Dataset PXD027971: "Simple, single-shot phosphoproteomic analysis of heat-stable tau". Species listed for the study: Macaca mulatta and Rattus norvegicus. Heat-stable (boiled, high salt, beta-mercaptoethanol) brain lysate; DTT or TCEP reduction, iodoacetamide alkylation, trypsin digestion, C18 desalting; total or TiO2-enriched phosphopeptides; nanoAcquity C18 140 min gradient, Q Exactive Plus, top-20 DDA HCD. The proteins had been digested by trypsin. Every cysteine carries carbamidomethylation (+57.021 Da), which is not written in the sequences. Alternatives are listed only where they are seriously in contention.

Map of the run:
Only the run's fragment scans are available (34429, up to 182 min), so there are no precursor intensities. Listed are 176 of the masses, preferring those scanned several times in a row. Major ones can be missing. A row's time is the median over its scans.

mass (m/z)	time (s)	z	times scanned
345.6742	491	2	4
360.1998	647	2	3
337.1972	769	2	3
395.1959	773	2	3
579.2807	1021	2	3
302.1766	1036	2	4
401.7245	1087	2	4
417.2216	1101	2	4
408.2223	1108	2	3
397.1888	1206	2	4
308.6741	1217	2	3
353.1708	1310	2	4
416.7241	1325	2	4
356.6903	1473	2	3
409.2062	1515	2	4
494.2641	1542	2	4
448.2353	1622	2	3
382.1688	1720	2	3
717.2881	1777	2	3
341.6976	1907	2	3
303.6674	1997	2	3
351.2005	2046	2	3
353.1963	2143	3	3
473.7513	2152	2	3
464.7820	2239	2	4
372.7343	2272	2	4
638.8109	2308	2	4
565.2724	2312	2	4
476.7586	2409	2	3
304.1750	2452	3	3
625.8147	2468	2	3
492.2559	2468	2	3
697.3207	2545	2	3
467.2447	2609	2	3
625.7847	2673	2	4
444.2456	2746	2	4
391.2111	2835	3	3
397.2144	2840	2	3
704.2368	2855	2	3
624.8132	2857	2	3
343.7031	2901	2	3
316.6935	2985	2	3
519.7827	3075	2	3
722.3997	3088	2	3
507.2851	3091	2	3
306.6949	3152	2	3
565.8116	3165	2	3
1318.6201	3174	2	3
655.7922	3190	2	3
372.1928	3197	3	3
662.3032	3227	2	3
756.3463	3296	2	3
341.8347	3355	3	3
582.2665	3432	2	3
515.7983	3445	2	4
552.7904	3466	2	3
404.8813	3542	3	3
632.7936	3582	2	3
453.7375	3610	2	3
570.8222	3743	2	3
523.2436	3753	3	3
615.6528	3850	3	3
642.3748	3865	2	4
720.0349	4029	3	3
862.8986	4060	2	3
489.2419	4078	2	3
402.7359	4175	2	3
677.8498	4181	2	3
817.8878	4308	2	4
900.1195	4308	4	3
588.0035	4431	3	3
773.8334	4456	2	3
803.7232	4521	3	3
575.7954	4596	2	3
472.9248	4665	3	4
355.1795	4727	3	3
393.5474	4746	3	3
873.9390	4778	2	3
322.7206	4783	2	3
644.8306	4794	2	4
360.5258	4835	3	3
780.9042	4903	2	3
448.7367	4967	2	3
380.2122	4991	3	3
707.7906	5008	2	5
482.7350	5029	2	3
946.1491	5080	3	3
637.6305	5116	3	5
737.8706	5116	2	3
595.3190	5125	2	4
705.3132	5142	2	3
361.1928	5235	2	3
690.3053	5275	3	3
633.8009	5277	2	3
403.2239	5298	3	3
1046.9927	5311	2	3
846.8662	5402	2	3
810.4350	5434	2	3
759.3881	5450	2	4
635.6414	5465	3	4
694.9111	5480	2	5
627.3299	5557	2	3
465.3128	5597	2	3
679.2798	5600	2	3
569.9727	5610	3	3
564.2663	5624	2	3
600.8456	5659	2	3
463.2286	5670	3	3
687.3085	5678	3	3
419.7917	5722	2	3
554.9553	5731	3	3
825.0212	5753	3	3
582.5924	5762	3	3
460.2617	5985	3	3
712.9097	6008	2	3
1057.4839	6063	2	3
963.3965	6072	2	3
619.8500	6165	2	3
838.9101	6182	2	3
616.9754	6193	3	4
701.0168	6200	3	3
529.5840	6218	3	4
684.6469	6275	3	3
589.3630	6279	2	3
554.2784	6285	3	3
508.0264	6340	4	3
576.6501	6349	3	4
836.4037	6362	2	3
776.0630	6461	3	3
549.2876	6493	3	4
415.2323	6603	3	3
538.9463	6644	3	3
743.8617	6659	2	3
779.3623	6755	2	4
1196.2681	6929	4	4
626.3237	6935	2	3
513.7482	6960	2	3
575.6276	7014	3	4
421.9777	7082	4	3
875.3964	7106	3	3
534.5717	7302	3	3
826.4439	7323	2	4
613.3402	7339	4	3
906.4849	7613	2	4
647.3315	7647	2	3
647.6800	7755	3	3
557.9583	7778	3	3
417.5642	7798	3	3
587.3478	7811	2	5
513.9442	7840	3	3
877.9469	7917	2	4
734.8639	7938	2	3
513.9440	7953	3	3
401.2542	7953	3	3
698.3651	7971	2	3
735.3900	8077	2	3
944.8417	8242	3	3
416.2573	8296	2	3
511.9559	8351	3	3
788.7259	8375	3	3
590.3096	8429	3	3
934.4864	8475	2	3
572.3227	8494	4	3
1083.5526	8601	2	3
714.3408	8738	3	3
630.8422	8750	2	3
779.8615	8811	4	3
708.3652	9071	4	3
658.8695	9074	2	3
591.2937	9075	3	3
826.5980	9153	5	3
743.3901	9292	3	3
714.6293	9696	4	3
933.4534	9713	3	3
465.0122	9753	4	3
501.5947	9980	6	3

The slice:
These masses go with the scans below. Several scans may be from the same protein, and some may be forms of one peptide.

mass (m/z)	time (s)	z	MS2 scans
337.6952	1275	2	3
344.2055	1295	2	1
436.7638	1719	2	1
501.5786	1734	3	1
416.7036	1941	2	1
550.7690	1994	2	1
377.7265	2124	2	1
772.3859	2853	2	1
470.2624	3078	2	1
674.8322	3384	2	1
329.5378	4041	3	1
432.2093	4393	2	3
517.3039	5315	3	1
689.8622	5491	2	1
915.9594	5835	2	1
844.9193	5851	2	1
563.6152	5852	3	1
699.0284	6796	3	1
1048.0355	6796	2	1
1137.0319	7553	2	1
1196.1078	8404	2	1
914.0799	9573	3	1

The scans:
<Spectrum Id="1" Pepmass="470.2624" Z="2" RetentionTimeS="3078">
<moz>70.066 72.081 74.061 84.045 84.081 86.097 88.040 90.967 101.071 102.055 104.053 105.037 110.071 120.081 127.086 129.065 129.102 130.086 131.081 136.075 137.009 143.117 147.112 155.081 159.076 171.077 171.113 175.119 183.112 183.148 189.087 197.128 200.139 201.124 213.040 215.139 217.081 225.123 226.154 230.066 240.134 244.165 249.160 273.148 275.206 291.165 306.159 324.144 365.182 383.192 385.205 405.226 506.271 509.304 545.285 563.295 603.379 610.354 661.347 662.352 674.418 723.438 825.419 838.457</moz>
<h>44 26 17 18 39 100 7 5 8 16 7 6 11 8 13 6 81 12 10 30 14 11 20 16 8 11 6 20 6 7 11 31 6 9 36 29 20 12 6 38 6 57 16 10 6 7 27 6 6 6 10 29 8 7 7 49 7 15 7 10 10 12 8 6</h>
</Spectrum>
Candidate peptides: {"TDLTSFKK": "firm"}
Source protein: G protein regulated inducer of neurite outgrowth 1 (GPRIN1, F6Z5B6)
Peak labels: 147.11 y1 | 275.21 y2 | 509.30 y4 | 610.35 y5 | 723.44 y6 | 838.46 y7 | 217.08 b2 | 129.10 y1-H2O | 130.09 y1-NH3 | 74.06 a1 | 189.09 a2 | 84.08 K-NH3 immonium | 86.10 L/I immonium | 88.04 D immonium | 120.08 F immonium

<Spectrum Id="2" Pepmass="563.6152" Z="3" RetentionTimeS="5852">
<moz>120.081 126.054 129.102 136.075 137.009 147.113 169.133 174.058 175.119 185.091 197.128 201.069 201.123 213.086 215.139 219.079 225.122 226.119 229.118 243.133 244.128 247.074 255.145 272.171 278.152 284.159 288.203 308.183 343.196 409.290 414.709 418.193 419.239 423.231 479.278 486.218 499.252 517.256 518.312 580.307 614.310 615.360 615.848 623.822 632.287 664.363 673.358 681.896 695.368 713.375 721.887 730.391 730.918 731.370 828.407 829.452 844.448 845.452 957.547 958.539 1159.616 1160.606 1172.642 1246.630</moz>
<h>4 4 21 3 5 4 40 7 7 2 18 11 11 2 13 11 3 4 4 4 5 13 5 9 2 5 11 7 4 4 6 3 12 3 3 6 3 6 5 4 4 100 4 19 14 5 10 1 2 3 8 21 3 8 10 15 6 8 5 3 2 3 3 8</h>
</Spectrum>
Candidate peptides: {"MDPVSSDKVDPVFPR": "firm"}
Source protein: G protein regulated inducer of neurite outgrowth 1 (GPRIN1, F6Z5B6)
Peak labels: 175.12 y1 | 272.17 y2 | 419.24 y3 | 518.31 y4 | 615.36 y5 | 308.18 y5++ | 730.39 y6 | 829.45 y7 | 957.55 y8 | 479.28 y8++ | 1159.62 y10 | 580.31 y10++ | 1246.63 y11 | 623.82 y11++ | 673.36 y12++ | 721.89 y13++ | 247.07 b2 | 255.15 y2-NH3 | 219.08 a2 | 169.13 int PV-CO | 185.09 int DP-CO | 197.13 int PV | 213.09 int DP | 244.13 int DK | 284.16 int PVS | 343.20 int DKV | 418.19 int SSDK | 486.22 int PVSSD | 614.31 int PVSSDK | 120.08 F immonium

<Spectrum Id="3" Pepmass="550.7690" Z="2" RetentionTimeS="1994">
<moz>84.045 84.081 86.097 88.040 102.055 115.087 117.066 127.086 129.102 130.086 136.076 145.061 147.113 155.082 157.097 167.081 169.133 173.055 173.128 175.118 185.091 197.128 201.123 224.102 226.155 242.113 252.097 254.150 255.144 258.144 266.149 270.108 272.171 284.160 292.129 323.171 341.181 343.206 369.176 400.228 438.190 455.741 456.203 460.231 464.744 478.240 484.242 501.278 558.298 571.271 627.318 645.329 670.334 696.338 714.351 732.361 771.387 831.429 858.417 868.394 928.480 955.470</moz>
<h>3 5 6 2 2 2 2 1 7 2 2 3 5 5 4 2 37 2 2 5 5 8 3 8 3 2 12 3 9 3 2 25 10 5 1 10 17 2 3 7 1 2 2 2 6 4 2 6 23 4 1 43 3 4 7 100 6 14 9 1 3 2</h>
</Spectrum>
Candidate peptides: {"N(deam)GPVSSGTGAPR": "firm"}
Source protein: G protein regulated inducer of neurite outgrowth 1 (GPRIN1, F6Z5B6)
Peak labels: 175.12 y1 | 272.17 y2 | 343.21 y3 | 400.23 y4 | 501.28 y5 | 558.30 y6 | 645.33 y7 | 323.17 y7++ | 732.36 y8 | 831.43 y9 | 928.48 y10 | 464.74 y10++ | 173.06 b2 | 270.11 b3 | 369.18 b4 | 456.20 b5 | 255.14 y2-NH3 | 627.32 y7-H2O | 714.35 y8-H2O | 455.74 y10-H2O++ | 252.10 b3-H2O | 88.04 a1 | 145.06 a2 | 242.11 a3 | 341.18 a4 | 127.09 int GP-CO | 155.08 int GP | 169.13 int PV-CO | 197.13 int PV | 254.15 int GPV | 266.15 int PVS-H2O | 284.16 int PVS

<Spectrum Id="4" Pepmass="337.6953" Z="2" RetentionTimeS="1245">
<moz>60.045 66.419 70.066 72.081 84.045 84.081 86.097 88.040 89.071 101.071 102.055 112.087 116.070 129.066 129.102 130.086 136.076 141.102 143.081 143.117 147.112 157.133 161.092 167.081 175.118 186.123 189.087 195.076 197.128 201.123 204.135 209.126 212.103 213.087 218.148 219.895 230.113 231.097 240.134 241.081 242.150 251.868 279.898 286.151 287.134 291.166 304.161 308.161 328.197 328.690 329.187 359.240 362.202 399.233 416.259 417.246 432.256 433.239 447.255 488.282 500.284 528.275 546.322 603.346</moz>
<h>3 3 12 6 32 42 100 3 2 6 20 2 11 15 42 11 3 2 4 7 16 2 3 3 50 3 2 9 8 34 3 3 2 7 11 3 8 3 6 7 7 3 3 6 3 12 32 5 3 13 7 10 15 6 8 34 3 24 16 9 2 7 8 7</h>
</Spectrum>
Candidate peptides: {"AGLAASGK": "firm"}
Source protein: G protein regulated inducer of neurite outgrowth 1 (GPRIN1, F6Z5B6)
Peak labels: 147.11 y1 | 204.14 y2 | 291.17 y3 | 362.20 y4 | 433.24 y5 | 546.32 y6 | 603.35 y7 | 129.07 b2 | 242.15 b3 | 528.28 b7 | 129.10 y1-H2O | 130.09 y1-NH3 | 186.12 y2-H2O | 101.07 a2 | 500.28 a7 | 328.69 p-H2O++ | 212.10 int AAS-H2O | 230.11 int AAS | 287.13 int AASG | 60.05 S immonium | 84.08 K-NH3 immonium | 86.10 L/I immonium

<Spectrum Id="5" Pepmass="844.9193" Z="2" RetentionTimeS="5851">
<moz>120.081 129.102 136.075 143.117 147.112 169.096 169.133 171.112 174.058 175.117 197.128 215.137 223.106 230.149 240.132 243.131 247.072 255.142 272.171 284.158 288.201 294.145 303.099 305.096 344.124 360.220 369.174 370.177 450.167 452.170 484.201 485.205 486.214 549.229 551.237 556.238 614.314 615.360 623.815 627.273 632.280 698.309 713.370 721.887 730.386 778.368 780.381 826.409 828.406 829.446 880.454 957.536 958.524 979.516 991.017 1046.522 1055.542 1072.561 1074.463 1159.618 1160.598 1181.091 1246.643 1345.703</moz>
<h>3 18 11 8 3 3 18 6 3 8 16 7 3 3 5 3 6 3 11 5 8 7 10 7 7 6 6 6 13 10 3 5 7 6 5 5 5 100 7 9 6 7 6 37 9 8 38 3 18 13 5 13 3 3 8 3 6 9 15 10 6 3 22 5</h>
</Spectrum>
The same neutral mass as scan 2, at another charge and at about the same time. Recurring here: scan 2's y5, y6, y7, y8, y10, y11, y11++ and y13++.
Candidate peptides: {"MDPVSSDKVDPVFPR": "firm"}
Source protein: G protein regulated inducer of neurite outgrowth 1 (GPRIN1, F6Z5B6)
Peak labels: 175.12 y1 | 272.17 y2 | 615.36 y5 | 730.39 y6 | 829.45 y7 | 957.54 y8 | 1072.56 y9 | 1159.62 y10 | 1246.64 y11 | 623.82 y11++ | 1345.70 y12 | 721.89 y13++ | 247.07 b2 | 344.12 b3 | 1074.46 b10 | 255.14 y2-NH3 | 713.37 y6-NH3 | 1055.54 y9-NH3 | 627.27 b12-NH3++ | 169.13 int PV-CO | 197.13 int PV | 284.16 int PVS | 486.21 int PVSSD | 120.08 F immonium

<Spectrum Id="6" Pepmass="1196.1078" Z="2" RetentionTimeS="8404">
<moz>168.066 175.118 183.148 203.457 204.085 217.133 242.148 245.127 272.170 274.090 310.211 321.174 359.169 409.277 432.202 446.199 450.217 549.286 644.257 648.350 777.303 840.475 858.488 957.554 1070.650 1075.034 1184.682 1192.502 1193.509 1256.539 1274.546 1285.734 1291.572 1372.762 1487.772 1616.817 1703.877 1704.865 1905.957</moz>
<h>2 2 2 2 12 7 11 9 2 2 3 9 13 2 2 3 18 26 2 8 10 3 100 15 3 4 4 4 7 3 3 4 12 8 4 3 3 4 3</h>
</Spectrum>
Candidate peptides: {"LQPFNSSEDSTNLVPLVVESSK with an M+1 precursor": "firm"}
Source protein: Family with sequence similarity 169 member A (FAM169A, G7MUR4)
Peak labels: 321.17 y3 | 450.22 y4 | 549.29 y5 | 648.35 y6 | 858.49 y8 | 957.55 y9 | 1070.65 y10 | 1184.68 y11 | 1285.73 y12 | 1372.76 y13 | 1487.77 y14 | 1616.82 y15 | 1703.88 y16 | 1075.03 y20++ | 242.15 b2 | 432.20 y4-H2O | 840.48 y8-H2O | 217.13 int PF-CO | 245.13 int PF | 310.21 int LVP | 359.17 int PFN | 409.28 int VPLV | 446.20 int PFNS

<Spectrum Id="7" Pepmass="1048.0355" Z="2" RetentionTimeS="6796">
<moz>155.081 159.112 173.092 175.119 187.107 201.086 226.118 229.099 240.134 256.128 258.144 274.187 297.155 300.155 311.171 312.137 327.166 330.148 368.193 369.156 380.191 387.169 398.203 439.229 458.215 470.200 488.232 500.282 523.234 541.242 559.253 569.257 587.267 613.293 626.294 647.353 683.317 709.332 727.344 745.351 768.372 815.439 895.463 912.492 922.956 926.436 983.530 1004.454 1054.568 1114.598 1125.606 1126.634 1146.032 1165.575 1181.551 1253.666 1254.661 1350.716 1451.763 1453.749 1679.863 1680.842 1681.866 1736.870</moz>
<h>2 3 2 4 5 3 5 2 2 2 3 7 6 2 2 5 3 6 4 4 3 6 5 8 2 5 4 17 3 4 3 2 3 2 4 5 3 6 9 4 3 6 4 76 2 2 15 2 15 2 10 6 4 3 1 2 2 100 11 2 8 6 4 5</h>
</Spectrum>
Candidate peptides: {"SVATGPMTPQAAAPPAFPEVR": "firm"}
Source protein: G protein regulated inducer of neurite outgrowth 1 (GPRIN1, F6Z5B6)
Peak labels: 175.12 y1 | 274.19 y2 | 500.28 y4 | 647.35 y5 | 815.44 y7 | 912.49 y8 | 983.53 y9 | 1054.57 y10 | 1125.61 y11 | 1253.67 y12 | 1350.72 y13 | 1451.76 y14 | 1679.86 y16 | 1736.87 y17 | 187.11 b2 | 258.14 b3 | 745.35 b8 | 895.46 y8-NH3 | 240.13 b3-H2O | 398.20 b5-H2O | 626.29 b7-H2O | 727.34 b8-H2O | 1165.58 b13-H2O | 159.11 a2 | 155.08 int GP | 173.09 int AT | 226.12 int PQ | 229.10 int PM | 256.13 int TGP | 297.16 int PQA | 311.17 int AAAP | 312.14 int PMT-H2O | 327.17 int TPQ | 330.15 int PMT | 368.19 int PQAA | 387.17 int TGPM | 439.23 int PQAAA | 1254.66 y12 13C

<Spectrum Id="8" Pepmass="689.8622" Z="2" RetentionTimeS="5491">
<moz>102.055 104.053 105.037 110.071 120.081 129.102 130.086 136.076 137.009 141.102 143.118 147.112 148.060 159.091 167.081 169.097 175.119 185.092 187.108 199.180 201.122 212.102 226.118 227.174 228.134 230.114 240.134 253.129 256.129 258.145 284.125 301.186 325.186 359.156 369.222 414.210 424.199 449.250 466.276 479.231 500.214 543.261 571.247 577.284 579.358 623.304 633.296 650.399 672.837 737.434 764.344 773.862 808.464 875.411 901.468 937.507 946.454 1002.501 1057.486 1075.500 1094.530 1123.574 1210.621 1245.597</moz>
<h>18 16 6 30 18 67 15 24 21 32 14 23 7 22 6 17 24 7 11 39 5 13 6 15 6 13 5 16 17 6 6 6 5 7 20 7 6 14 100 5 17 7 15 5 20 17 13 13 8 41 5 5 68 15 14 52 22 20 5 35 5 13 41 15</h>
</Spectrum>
Candidate peptides: {"APSWEASALPPPR": "firm"}
Source protein: G protein regulated inducer of neurite outgrowth 1 (GPRIN1, F6Z5B6)
Peak labels: 175.12 y1 | 369.22 y3 | 466.28 y4 | 579.36 y5 | 650.40 y6 | 737.43 y7 | 808.46 y8 | 937.51 y9 | 1123.57 y10 | 1210.62 y11 | 169.10 b2 | 256.13 b3 | 571.25 b5 | 449.25 y4-NH3 | 424.20 b4-H2O | 141.10 a2 | 228.13 a3 | 167.08 int PS-H2O | 185.09 int PS | 212.10 int ASA-H2O | 230.11 int ASA | 359.16 int EASA | 500.21 int PSWE | 102.06 E immonium | 159.09 W immonium

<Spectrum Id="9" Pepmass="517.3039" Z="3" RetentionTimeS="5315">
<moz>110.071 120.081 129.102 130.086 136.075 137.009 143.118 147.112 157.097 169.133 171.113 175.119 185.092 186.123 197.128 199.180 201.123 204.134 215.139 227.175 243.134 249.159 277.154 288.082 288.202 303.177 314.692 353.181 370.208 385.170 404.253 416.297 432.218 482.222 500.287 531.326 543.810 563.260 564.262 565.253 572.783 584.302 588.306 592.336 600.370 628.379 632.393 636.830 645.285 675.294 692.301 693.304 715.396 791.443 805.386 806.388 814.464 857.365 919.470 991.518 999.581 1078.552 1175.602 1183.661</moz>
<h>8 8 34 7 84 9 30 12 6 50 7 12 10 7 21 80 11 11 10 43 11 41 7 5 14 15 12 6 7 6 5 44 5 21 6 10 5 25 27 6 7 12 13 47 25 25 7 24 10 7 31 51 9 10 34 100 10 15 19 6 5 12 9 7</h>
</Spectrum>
Candidate peptides: {"AVPVPSGKVDPVSLGK": "firm"}
Source protein: G protein regulated inducer of neurite outgrowth 1 (GPRIN1, F6Z5B6)
Peak labels: 147.11 y1 | 204.13 y2 | 404.25 y4 | 600.37 y6 | 715.40 y7 | 814.46 y8 | 999.58 y10 | 543.81 y11++ | 1183.66 y12 | 592.34 y12++ | 171.11 b2 | 129.10 y1-H2O | 130.09 y1-NH3 | 186.12 y2-H2O | 143.12 a2
Likely also present: LLIEMEQR (2+), giving 175.12 y1 | 227.18 b2 | 303.18 y2 | 432.22 y3 | 563.26 y4 | 692.30 y5 | 805.39 y6

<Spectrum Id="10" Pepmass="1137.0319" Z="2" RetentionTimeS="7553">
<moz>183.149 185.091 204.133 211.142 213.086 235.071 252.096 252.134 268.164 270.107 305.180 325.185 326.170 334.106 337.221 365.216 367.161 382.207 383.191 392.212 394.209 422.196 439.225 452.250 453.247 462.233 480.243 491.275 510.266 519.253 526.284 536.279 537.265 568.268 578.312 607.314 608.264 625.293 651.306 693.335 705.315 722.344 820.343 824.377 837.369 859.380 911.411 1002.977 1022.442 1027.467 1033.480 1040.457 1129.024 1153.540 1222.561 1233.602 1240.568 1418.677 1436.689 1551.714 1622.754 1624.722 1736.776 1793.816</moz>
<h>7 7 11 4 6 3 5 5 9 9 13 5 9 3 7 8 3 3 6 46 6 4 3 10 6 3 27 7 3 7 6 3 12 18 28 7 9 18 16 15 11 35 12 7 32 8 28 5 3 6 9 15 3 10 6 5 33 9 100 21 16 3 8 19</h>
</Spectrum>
Candidate peptides: {"DPGPLGNADPVSLESMDSVSTGK": "firm"}
Source protein: G protein regulated inducer of neurite outgrowth 1 (GPRIN1, F6Z5B6)
Peak labels: 204.13 y2 | 305.18 y3 | 392.21 y4 | 491.28 y5 | 578.31 y6 | 693.34 y7 | 824.38 y8 | 911.41 y9 | 1040.46 y10 | 1153.54 y11 | 1240.57 y12 | 1436.69 y14 | 1551.71 y15 | 1622.75 y16 | 1736.78 y17 | 1793.82 y18 | 213.09 b2 | 270.11 b3 | 367.16 b4 | 480.24 b5 | 537.27 b6 | 651.31 b7 | 722.34 b8 | 837.37 b9 | 1233.60 b13 | 1022.44 y10-H2O | 568.27 y11-H2O++ | 1222.56 y12-H2O | 1418.68 y14-H2O | 252.10 b3-H2O | 462.23 b5-H2O | 519.25 b6-H2O | 705.32 b8-NH3 | 820.34 b9-NH3 | 185.09 a2 | 452.25 a5 | 183.15 int PL-CO | 211.14 int PL | 252.13 int PGP | 268.16 int GPL | 325.19 int GPLG | 334.11 int SMD | 365.22 int PGPL | 382.21 int PLGN | 383.19 int ADPV | 453.25 int PLGNA | 526.28 int PVSLE | 536.28 int PGPLGN

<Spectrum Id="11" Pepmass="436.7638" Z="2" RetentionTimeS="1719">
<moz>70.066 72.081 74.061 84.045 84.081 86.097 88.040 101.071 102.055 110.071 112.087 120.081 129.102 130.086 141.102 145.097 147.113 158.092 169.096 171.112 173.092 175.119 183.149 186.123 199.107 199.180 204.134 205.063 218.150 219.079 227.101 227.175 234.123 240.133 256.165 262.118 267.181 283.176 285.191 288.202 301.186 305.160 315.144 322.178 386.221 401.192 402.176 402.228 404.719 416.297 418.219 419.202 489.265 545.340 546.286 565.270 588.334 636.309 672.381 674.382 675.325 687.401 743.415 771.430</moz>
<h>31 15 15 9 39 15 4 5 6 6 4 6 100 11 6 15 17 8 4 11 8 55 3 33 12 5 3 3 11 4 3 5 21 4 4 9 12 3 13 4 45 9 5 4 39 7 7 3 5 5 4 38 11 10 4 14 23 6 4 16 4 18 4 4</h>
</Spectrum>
Candidate peptides: {"GKVVSTPGK": "firm"}
Source protein: G protein regulated inducer of neurite outgrowth 1 (GPRIN1, F6Z5B6)
Peak labels: 147.11 y1 | 204.13 y2 | 301.19 y3 | 489.27 y5 | 588.33 y6 | 687.40 y7 | 186.12 b2 | 285.19 b3 | 129.10 y1-H2O | 130.09 y1-NH3 | 283.18 y3-H2O | 169.10 b2-NH3 | 267.18 b3-H2O | 70.07 P immonium | 72.08 V immonium | 74.06 T immonium | 84.08 K-NH3 immonium

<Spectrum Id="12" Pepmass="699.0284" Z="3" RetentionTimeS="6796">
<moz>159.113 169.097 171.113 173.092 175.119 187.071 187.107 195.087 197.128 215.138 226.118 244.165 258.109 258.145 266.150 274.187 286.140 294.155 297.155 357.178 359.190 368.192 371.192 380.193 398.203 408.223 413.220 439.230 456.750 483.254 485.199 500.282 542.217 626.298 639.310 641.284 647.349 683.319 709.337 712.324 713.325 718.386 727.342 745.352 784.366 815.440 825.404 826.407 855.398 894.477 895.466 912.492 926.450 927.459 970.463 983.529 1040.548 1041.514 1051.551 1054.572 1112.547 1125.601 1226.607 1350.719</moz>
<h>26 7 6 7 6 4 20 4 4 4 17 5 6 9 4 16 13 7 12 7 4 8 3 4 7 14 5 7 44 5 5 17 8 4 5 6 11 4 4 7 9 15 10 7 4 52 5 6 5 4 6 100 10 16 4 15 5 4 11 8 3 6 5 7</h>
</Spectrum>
Same neutral mass as scan 7, at another charge and at about the same time. Recurring here: scan 7's y4, y5, y7, y8, y9, y10, y11 and y13.
Candidate peptides: {"SVATGPMTPQAAAPPAFPEVR": "firm"}
Source protein: G protein regulated inducer of neurite outgrowth 1 (GPRIN1, F6Z5B6)
Peak labels: 175.12 y1 | 274.19 y2 | 500.28 y4 | 647.35 y5 | 718.39 y6 | 815.44 y7 | 408.22 y7++ | 912.49 y8 | 456.75 y8++ | 983.53 y9 | 1054.57 y10 | 1125.60 y11 | 1350.72 y13 | 187.11 b2 | 258.15 b3 | 359.19 b4 | 745.35 b8 | 970.46 b10 | 1112.55 b12 | 483.25 y4-NH3 | 894.48 y8-H2O | 895.47 y8-NH3 | 169.10 b2-H2O | 398.20 b5-H2O | 626.30 b7-H2O | 727.34 b8-H2O | 159.11 a2 | 171.11 int VA | 173.09 int AT | 226.12 int PQ | 266.15 int APP | 297.16 int PQA | 368.19 int PQAA | 413.22 int PPAF | 439.23 int PQAAA | 639.31 int PPAFPE

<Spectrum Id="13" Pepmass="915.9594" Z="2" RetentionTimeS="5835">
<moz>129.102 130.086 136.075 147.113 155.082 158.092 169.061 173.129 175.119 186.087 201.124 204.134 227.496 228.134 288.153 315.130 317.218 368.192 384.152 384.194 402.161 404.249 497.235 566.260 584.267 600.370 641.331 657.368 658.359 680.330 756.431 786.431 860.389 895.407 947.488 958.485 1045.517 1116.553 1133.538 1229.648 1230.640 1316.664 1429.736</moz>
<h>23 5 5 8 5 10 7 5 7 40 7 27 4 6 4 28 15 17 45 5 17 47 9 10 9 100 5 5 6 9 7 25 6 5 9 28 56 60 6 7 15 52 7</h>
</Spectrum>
Candidate peptides: {"NAESISLASGN(deam)GEPVSLGK": "firm"}
Source protein: G protein regulated inducer of neurite outgrowth 1 (GPRIN1, F6Z5B6)
Peak labels: 147.11 y1 | 204.13 y2 | 317.22 y3 | 404.25 y4 | 600.37 y6 | 786.43 y8 | 958.49 y10 | 1045.52 y11 | 1116.55 y12 | 1229.65 y13 | 1316.66 y14 | 1429.74 y15 | 186.09 b2 | 315.13 b3 | 402.16 b4 | 129.10 y1-H2O | 130.09 y1-NH3 | 169.06 b2-NH3 | 384.15 b4-H2O | 497.24 b5-H2O | 584.27 b6-H2O | 158.09 a2 | 173.13 int SI-CO | 201.12 int SI | 288.15 int SIS

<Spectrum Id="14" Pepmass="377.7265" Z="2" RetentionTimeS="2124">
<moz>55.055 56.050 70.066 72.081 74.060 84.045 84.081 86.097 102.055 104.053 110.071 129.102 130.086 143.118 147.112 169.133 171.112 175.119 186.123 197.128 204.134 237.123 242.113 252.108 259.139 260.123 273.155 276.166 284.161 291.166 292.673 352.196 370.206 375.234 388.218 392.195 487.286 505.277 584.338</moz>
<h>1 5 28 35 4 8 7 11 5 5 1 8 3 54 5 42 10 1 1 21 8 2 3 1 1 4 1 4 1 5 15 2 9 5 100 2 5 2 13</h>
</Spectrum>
Against scan 9, this peptide measures about 795.45 Da lighter. Shared peaks include scan 9's b2, y1 and y2. Moved by the same mass: that scan's y12 to 388.22 (y4 here).
Candidate peptides: {"AVPVPSGK": "firm"}
Source protein: G protein regulated inducer of neurite outgrowth 1 (GPRIN1, F6Z5B6)
Peak labels: 147.11 y1 | 204.13 y2 | 291.17 y3 | 388.22 y4 | 487.29 y5 | 584.34 y6 | 292.67 y6++ | 171.11 b2 | 129.10 y1-H2O | 130.09 y1-NH3 | 186.12 y2-H2O | 273.16 y3-H2O | 370.21 y4-H2O | 284.16 y6-NH3++ | 143.12 a2 | 169.13 int VP-CO | 197.13 int VP | 242.11 int PSG | 70.07 P immonium | 72.08 V immonium | 84.08 K-NH3 immonium

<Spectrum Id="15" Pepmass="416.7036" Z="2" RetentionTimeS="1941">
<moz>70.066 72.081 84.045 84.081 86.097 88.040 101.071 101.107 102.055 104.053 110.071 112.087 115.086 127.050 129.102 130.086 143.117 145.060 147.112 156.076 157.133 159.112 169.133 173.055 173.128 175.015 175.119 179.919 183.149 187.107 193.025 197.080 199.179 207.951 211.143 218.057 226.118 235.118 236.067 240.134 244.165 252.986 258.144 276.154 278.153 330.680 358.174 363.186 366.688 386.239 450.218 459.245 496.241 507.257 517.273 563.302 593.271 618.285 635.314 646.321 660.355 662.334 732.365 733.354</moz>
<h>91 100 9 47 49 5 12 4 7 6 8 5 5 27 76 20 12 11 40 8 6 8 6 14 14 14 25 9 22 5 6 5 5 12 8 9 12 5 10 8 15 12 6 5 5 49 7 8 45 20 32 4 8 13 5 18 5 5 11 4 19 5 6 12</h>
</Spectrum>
Candidate peptides: {"GDPLSSEK": "good"}
Source protein: G protein regulated inducer of neurite outgrowth 1 (GPRIN1, F6Z5B6)
Peak labels: 147.11 y1 | 276.15 y2 | 363.19 y3 | 450.22 y4 | 563.30 y5 | 660.36 y6 | 330.68 y6++ | 173.06 b2 | 129.10 y1-H2O | 130.09 y1-NH3 | 258.14 y2-H2O | 145.06 a2 | 70.07 P immonium | 84.05 E-H2O immonium | 84.08 K-NH3 immonium | 86.10 L/I immonium | 88.04 D immonium | 101.11 K immonium | 102.06 E immonium

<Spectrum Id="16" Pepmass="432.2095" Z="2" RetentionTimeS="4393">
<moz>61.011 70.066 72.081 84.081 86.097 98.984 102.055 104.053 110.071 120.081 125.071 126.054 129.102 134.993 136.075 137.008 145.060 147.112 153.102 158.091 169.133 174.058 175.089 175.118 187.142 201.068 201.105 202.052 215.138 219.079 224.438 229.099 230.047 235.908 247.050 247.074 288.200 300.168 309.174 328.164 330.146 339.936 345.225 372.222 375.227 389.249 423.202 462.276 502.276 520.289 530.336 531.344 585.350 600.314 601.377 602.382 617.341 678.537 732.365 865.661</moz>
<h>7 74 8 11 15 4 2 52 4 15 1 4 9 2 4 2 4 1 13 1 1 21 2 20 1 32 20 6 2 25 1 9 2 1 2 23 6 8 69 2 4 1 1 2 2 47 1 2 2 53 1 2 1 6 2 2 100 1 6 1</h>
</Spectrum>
Candidate peptides: {"MDPMTLR": "firm"}
Source protein: G protein regulated inducer of neurite outgrowth 1 (GPRIN1, F6Z5B6)
Peak labels: 175.12 y1 | 288.20 y2 | 389.25 y3 | 520.29 y4 | 617.34 y5 | 309.17 y5++ | 732.37 y6 | 247.07 b2 | 158.09 y1-NH3 | 372.22 y3-NH3 | 502.28 y4-H2O | 600.31 y5-NH3 | 300.17 y5-H2O++ | 219.08 a2 | 423.20 p-H2O++ | 187.14 int TL-CO | 201.11 int PM-CO | 215.14 int TL | 229.10 int PM | 330.15 int PMT | 70.07 P immonium | 86.10 L/I immonium | 104.05 M immonium

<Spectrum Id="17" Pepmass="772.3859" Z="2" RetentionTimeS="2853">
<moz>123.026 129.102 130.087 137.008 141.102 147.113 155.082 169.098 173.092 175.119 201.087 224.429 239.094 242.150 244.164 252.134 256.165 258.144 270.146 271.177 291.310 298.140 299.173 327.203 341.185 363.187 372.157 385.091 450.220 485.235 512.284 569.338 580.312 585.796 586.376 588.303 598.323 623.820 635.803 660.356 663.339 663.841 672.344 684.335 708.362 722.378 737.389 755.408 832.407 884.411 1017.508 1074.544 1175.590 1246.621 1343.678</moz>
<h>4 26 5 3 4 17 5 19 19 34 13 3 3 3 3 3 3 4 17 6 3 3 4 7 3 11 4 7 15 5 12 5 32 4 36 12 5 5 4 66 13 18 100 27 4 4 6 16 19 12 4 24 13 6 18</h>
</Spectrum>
Against scan 15, the neutral mass is about 711.36 Da heavier. Recurring here: that scan's y1, y3, y4 and y6. Shifted by that mass: scan 15's b2 to 884.41 (b10 here).
Candidate peptides: {"AEPATGGKGDPLSSEK": "firm"}
Source protein: G protein regulated inducer of neurite outgrowth 1 (GPRIN1, F6Z5B6)
Peak labels: 147.11 y1 | 363.19 y3 | 450.22 y4 | 660.36 y6 | 832.41 y8 | 1074.54 y11 | 1175.59 y12 | 588.30 y12++ | 1246.62 y13 | 623.82 y13++ | 1343.68 y14 | 672.34 y14++ | 201.09 b2 | 298.14 b3 | 884.41 b10 | 129.10 y1-H2O | 130.09 y1-NH3 | 258.14 y2-H2O | 663.34 y14-H2O++ | 173.09 a2 | 270.15 a3 | 141.10 int PA-CO | 169.10 int PA | 512.28 int PATGGK | 663.84 y14-H2O++ 13C

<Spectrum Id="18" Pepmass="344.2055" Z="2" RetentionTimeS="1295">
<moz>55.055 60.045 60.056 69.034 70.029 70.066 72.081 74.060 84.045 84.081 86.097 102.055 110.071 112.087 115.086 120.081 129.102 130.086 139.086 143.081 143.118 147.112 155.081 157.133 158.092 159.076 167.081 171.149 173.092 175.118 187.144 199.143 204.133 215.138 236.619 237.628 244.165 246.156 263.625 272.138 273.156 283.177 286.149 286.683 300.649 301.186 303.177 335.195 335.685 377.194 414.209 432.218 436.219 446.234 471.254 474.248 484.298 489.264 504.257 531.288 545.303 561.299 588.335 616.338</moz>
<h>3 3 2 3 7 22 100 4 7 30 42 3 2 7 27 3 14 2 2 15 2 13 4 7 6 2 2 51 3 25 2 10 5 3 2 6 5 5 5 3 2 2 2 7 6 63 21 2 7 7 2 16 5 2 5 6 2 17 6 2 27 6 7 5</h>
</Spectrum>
Compared with scan 11, this peptide measures about 185.12 Da lighter. The peaks in common include that scan's y1, y2, y3, y5 and y6.
Candidate peptides: {"VVSTPGK": "firm"}
Source protein: G protein regulated inducer of neurite outgrowth 1 (GPRIN1, F6Z5B6)
Peak labels: 147.11 y1 | 204.13 y2 | 301.19 y3 | 489.26 y5 | 588.34 y6 | 199.14 b2 | 129.10 y1-H2O | 130.09 y1-NH3 | 283.18 y3-H2O | 471.25 y5-H2O | 171.15 a2 | 335.20 p-H2O++ | 155.08 int PG | 60.05 S immonium | 70.07 P immonium | 72.08 V immonium | 74.06 T immonium | 84.08 K-NH3 immonium

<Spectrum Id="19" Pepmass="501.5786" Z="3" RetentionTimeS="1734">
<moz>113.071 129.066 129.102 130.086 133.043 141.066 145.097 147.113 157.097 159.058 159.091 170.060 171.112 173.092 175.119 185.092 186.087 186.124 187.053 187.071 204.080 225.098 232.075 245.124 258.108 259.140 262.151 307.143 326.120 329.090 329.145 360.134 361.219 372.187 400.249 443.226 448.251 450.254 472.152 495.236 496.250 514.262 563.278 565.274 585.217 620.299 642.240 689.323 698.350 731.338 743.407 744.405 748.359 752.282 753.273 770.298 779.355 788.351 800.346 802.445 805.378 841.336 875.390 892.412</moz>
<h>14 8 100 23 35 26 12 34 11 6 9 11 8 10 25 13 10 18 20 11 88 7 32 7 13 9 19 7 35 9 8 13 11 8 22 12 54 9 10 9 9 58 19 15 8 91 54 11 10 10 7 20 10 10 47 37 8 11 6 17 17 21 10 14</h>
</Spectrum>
Candidate peptides: {"GKADAAPSGQGDSVSR": "firm"}
Source protein: G protein regulated inducer of neurite outgrowth 1 (GPRIN1, F6Z5B6)
Peak labels: 175.12 y1 | 262.15 y2 | 361.22 y3 | 448.25 y4 | 563.28 y5 | 620.30 y6 | 748.36 y7 | 805.38 y8 | 892.41 y9 | 495.24 y10++ | 186.12 b2 | 372.19 b4 | 443.23 b5 | 514.26 b6 | 698.35 b8 | 245.12 y2-NH3 | 731.34 y7-NH3 | 788.35 y8-NH3 | 875.39 y9-NH3 | 496.25 b6-H2O | 258.11 int ADA | 329.15 int ADAA

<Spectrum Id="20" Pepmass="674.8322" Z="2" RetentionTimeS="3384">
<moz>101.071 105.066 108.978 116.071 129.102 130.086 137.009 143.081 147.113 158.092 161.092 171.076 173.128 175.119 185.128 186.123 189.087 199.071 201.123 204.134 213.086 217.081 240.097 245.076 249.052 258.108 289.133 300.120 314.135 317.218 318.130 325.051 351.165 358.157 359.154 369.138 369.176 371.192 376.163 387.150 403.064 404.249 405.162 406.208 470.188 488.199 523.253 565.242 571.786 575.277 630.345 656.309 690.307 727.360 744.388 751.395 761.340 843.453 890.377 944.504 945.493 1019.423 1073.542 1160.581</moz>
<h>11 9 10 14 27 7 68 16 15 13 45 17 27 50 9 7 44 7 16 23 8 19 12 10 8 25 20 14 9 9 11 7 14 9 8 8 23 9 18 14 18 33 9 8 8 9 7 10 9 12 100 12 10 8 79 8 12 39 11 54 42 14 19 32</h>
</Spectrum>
Candidate peptides: {"TSSETVNPESLGK": "firm"}
Source protein: G protein regulated inducer of neurite outgrowth 1 (GPRIN1, F6Z5B6)
Peak labels: 147.11 y1 | 204.13 y2 | 317.22 y3 | 404.25 y4 | 630.35 y6 | 744.39 y7 | 843.45 y8 | 944.50 y9 | 1073.54 y10 | 1160.58 y11 | 189.09 b2 | 405.16 b4 | 129.10 y1-H2O | 130.09 y1-NH3 | 186.12 y2-H2O | 727.36 y7-NH3 | 571.79 y11-H2O++ | 171.08 b2-H2O | 258.11 b3-H2O | 387.15 b4-H2O | 488.20 b5-H2O | 161.09 a2 | 173.13 int TV-CO | 199.07 int SE-H2O | 201.12 int TV | 217.08 int SE | 300.12 int SET-H2O | 314.14 int PES | 318.13 int SET

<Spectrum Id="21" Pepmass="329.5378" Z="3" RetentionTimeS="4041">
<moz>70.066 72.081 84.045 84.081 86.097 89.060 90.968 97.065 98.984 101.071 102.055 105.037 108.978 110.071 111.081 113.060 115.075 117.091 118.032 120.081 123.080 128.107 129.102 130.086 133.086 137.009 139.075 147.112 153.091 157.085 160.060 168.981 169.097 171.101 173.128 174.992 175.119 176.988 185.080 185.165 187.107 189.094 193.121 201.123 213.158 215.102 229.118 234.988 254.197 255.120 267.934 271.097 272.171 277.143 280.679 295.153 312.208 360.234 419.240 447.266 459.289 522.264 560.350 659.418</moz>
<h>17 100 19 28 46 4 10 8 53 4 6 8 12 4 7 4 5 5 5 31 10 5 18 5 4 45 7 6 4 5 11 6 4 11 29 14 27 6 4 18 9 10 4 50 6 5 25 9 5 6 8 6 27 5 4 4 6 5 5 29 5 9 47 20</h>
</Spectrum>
Candidate peptides: {"VDLVLSGKR": "firm"}
Source protein: G protein regulated inducer of neurite outgrowth 1 (GPRIN1, F6Z5B6)
Peak labels: 175.12 y1 | 360.23 y3 | 447.27 y4 | 560.35 y5 | 280.68 y5++ | 659.42 y6 | 215.10 b2 | 187.11 a2 | 72.08 V immonium | 84.08 K-NH3 immonium | 86.10 L/I immonium

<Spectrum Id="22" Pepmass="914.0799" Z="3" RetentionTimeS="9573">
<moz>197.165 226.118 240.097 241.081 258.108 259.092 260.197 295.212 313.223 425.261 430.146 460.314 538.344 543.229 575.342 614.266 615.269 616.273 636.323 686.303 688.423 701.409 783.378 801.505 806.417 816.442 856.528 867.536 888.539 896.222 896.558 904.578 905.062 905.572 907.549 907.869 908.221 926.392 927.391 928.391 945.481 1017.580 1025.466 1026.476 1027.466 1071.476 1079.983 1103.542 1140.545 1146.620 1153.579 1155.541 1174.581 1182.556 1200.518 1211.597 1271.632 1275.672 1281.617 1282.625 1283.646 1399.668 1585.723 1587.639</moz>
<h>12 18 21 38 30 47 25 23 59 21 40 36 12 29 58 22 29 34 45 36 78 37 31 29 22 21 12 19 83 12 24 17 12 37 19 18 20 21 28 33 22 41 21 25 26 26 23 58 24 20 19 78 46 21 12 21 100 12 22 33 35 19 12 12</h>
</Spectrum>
Candidate peptides: none found

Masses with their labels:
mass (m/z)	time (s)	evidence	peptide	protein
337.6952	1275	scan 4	AGLAASGK	GPRIN1
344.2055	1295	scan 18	VVSTPGK	GPRIN1
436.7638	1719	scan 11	GKVVSTPGK	GPRIN1
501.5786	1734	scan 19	GKADAAPSGQGDSVSR	GPRIN1
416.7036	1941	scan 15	GDPLSSEK	GPRIN1
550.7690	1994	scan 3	N(deam)GPVSSGTGAPR	GPRIN1
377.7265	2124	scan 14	AVPVPSGK	GPRIN1
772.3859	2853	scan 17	AEPATGGKGDPLSSEK	GPRIN1
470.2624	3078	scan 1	TDLTSFKK	GPRIN1
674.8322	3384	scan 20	TSSETVNPESLGK	GPRIN1
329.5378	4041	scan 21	VDLVLSGKR	GPRIN1
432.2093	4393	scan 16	MDPMTLR	GPRIN1
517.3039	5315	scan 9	AVPVPSGKVDPVSLGK	GPRIN1
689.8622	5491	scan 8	APSWEASALPPPR	GPRIN1
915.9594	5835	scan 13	NAESISLASGN(deam)GEPVSLGK	GPRIN1
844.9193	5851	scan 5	MDPVSSDKVDPVFPR	GPRIN1
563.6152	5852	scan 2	MDPVSSDKVDPVFPR	GPRIN1
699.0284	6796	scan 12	SVATGPMTPQAAAPPAFPEVR	GPRIN1
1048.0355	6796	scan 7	SVATGPMTPQAAAPPAFPEVR	GPRIN1
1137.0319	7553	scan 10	DPGPLGNADPVSLESMDSVSTGK	GPRIN1
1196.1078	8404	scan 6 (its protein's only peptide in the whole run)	LQPFNSSEDSTNLVPLVVESSK with an M+1 precursor	FAM169A (rests on one peptide)
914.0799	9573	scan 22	unknown	-

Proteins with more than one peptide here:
- Scans 1, 2, 3, 4, 5, 7, 8, 9, 10, 11, 12, 13, 14, 15, 16, 17, 18, 19, 20 and 21: 18 peptides of G protein regulated inducer of neurite outgrowth 1 (GPRIN1, F6Z5B6). These scans cover residues 150-156, 190-204, 230-261, 278-289, 349-356, 422-434, 459-482, 505-545, 625-643, 747-759 and 824-844 of its 962 residues.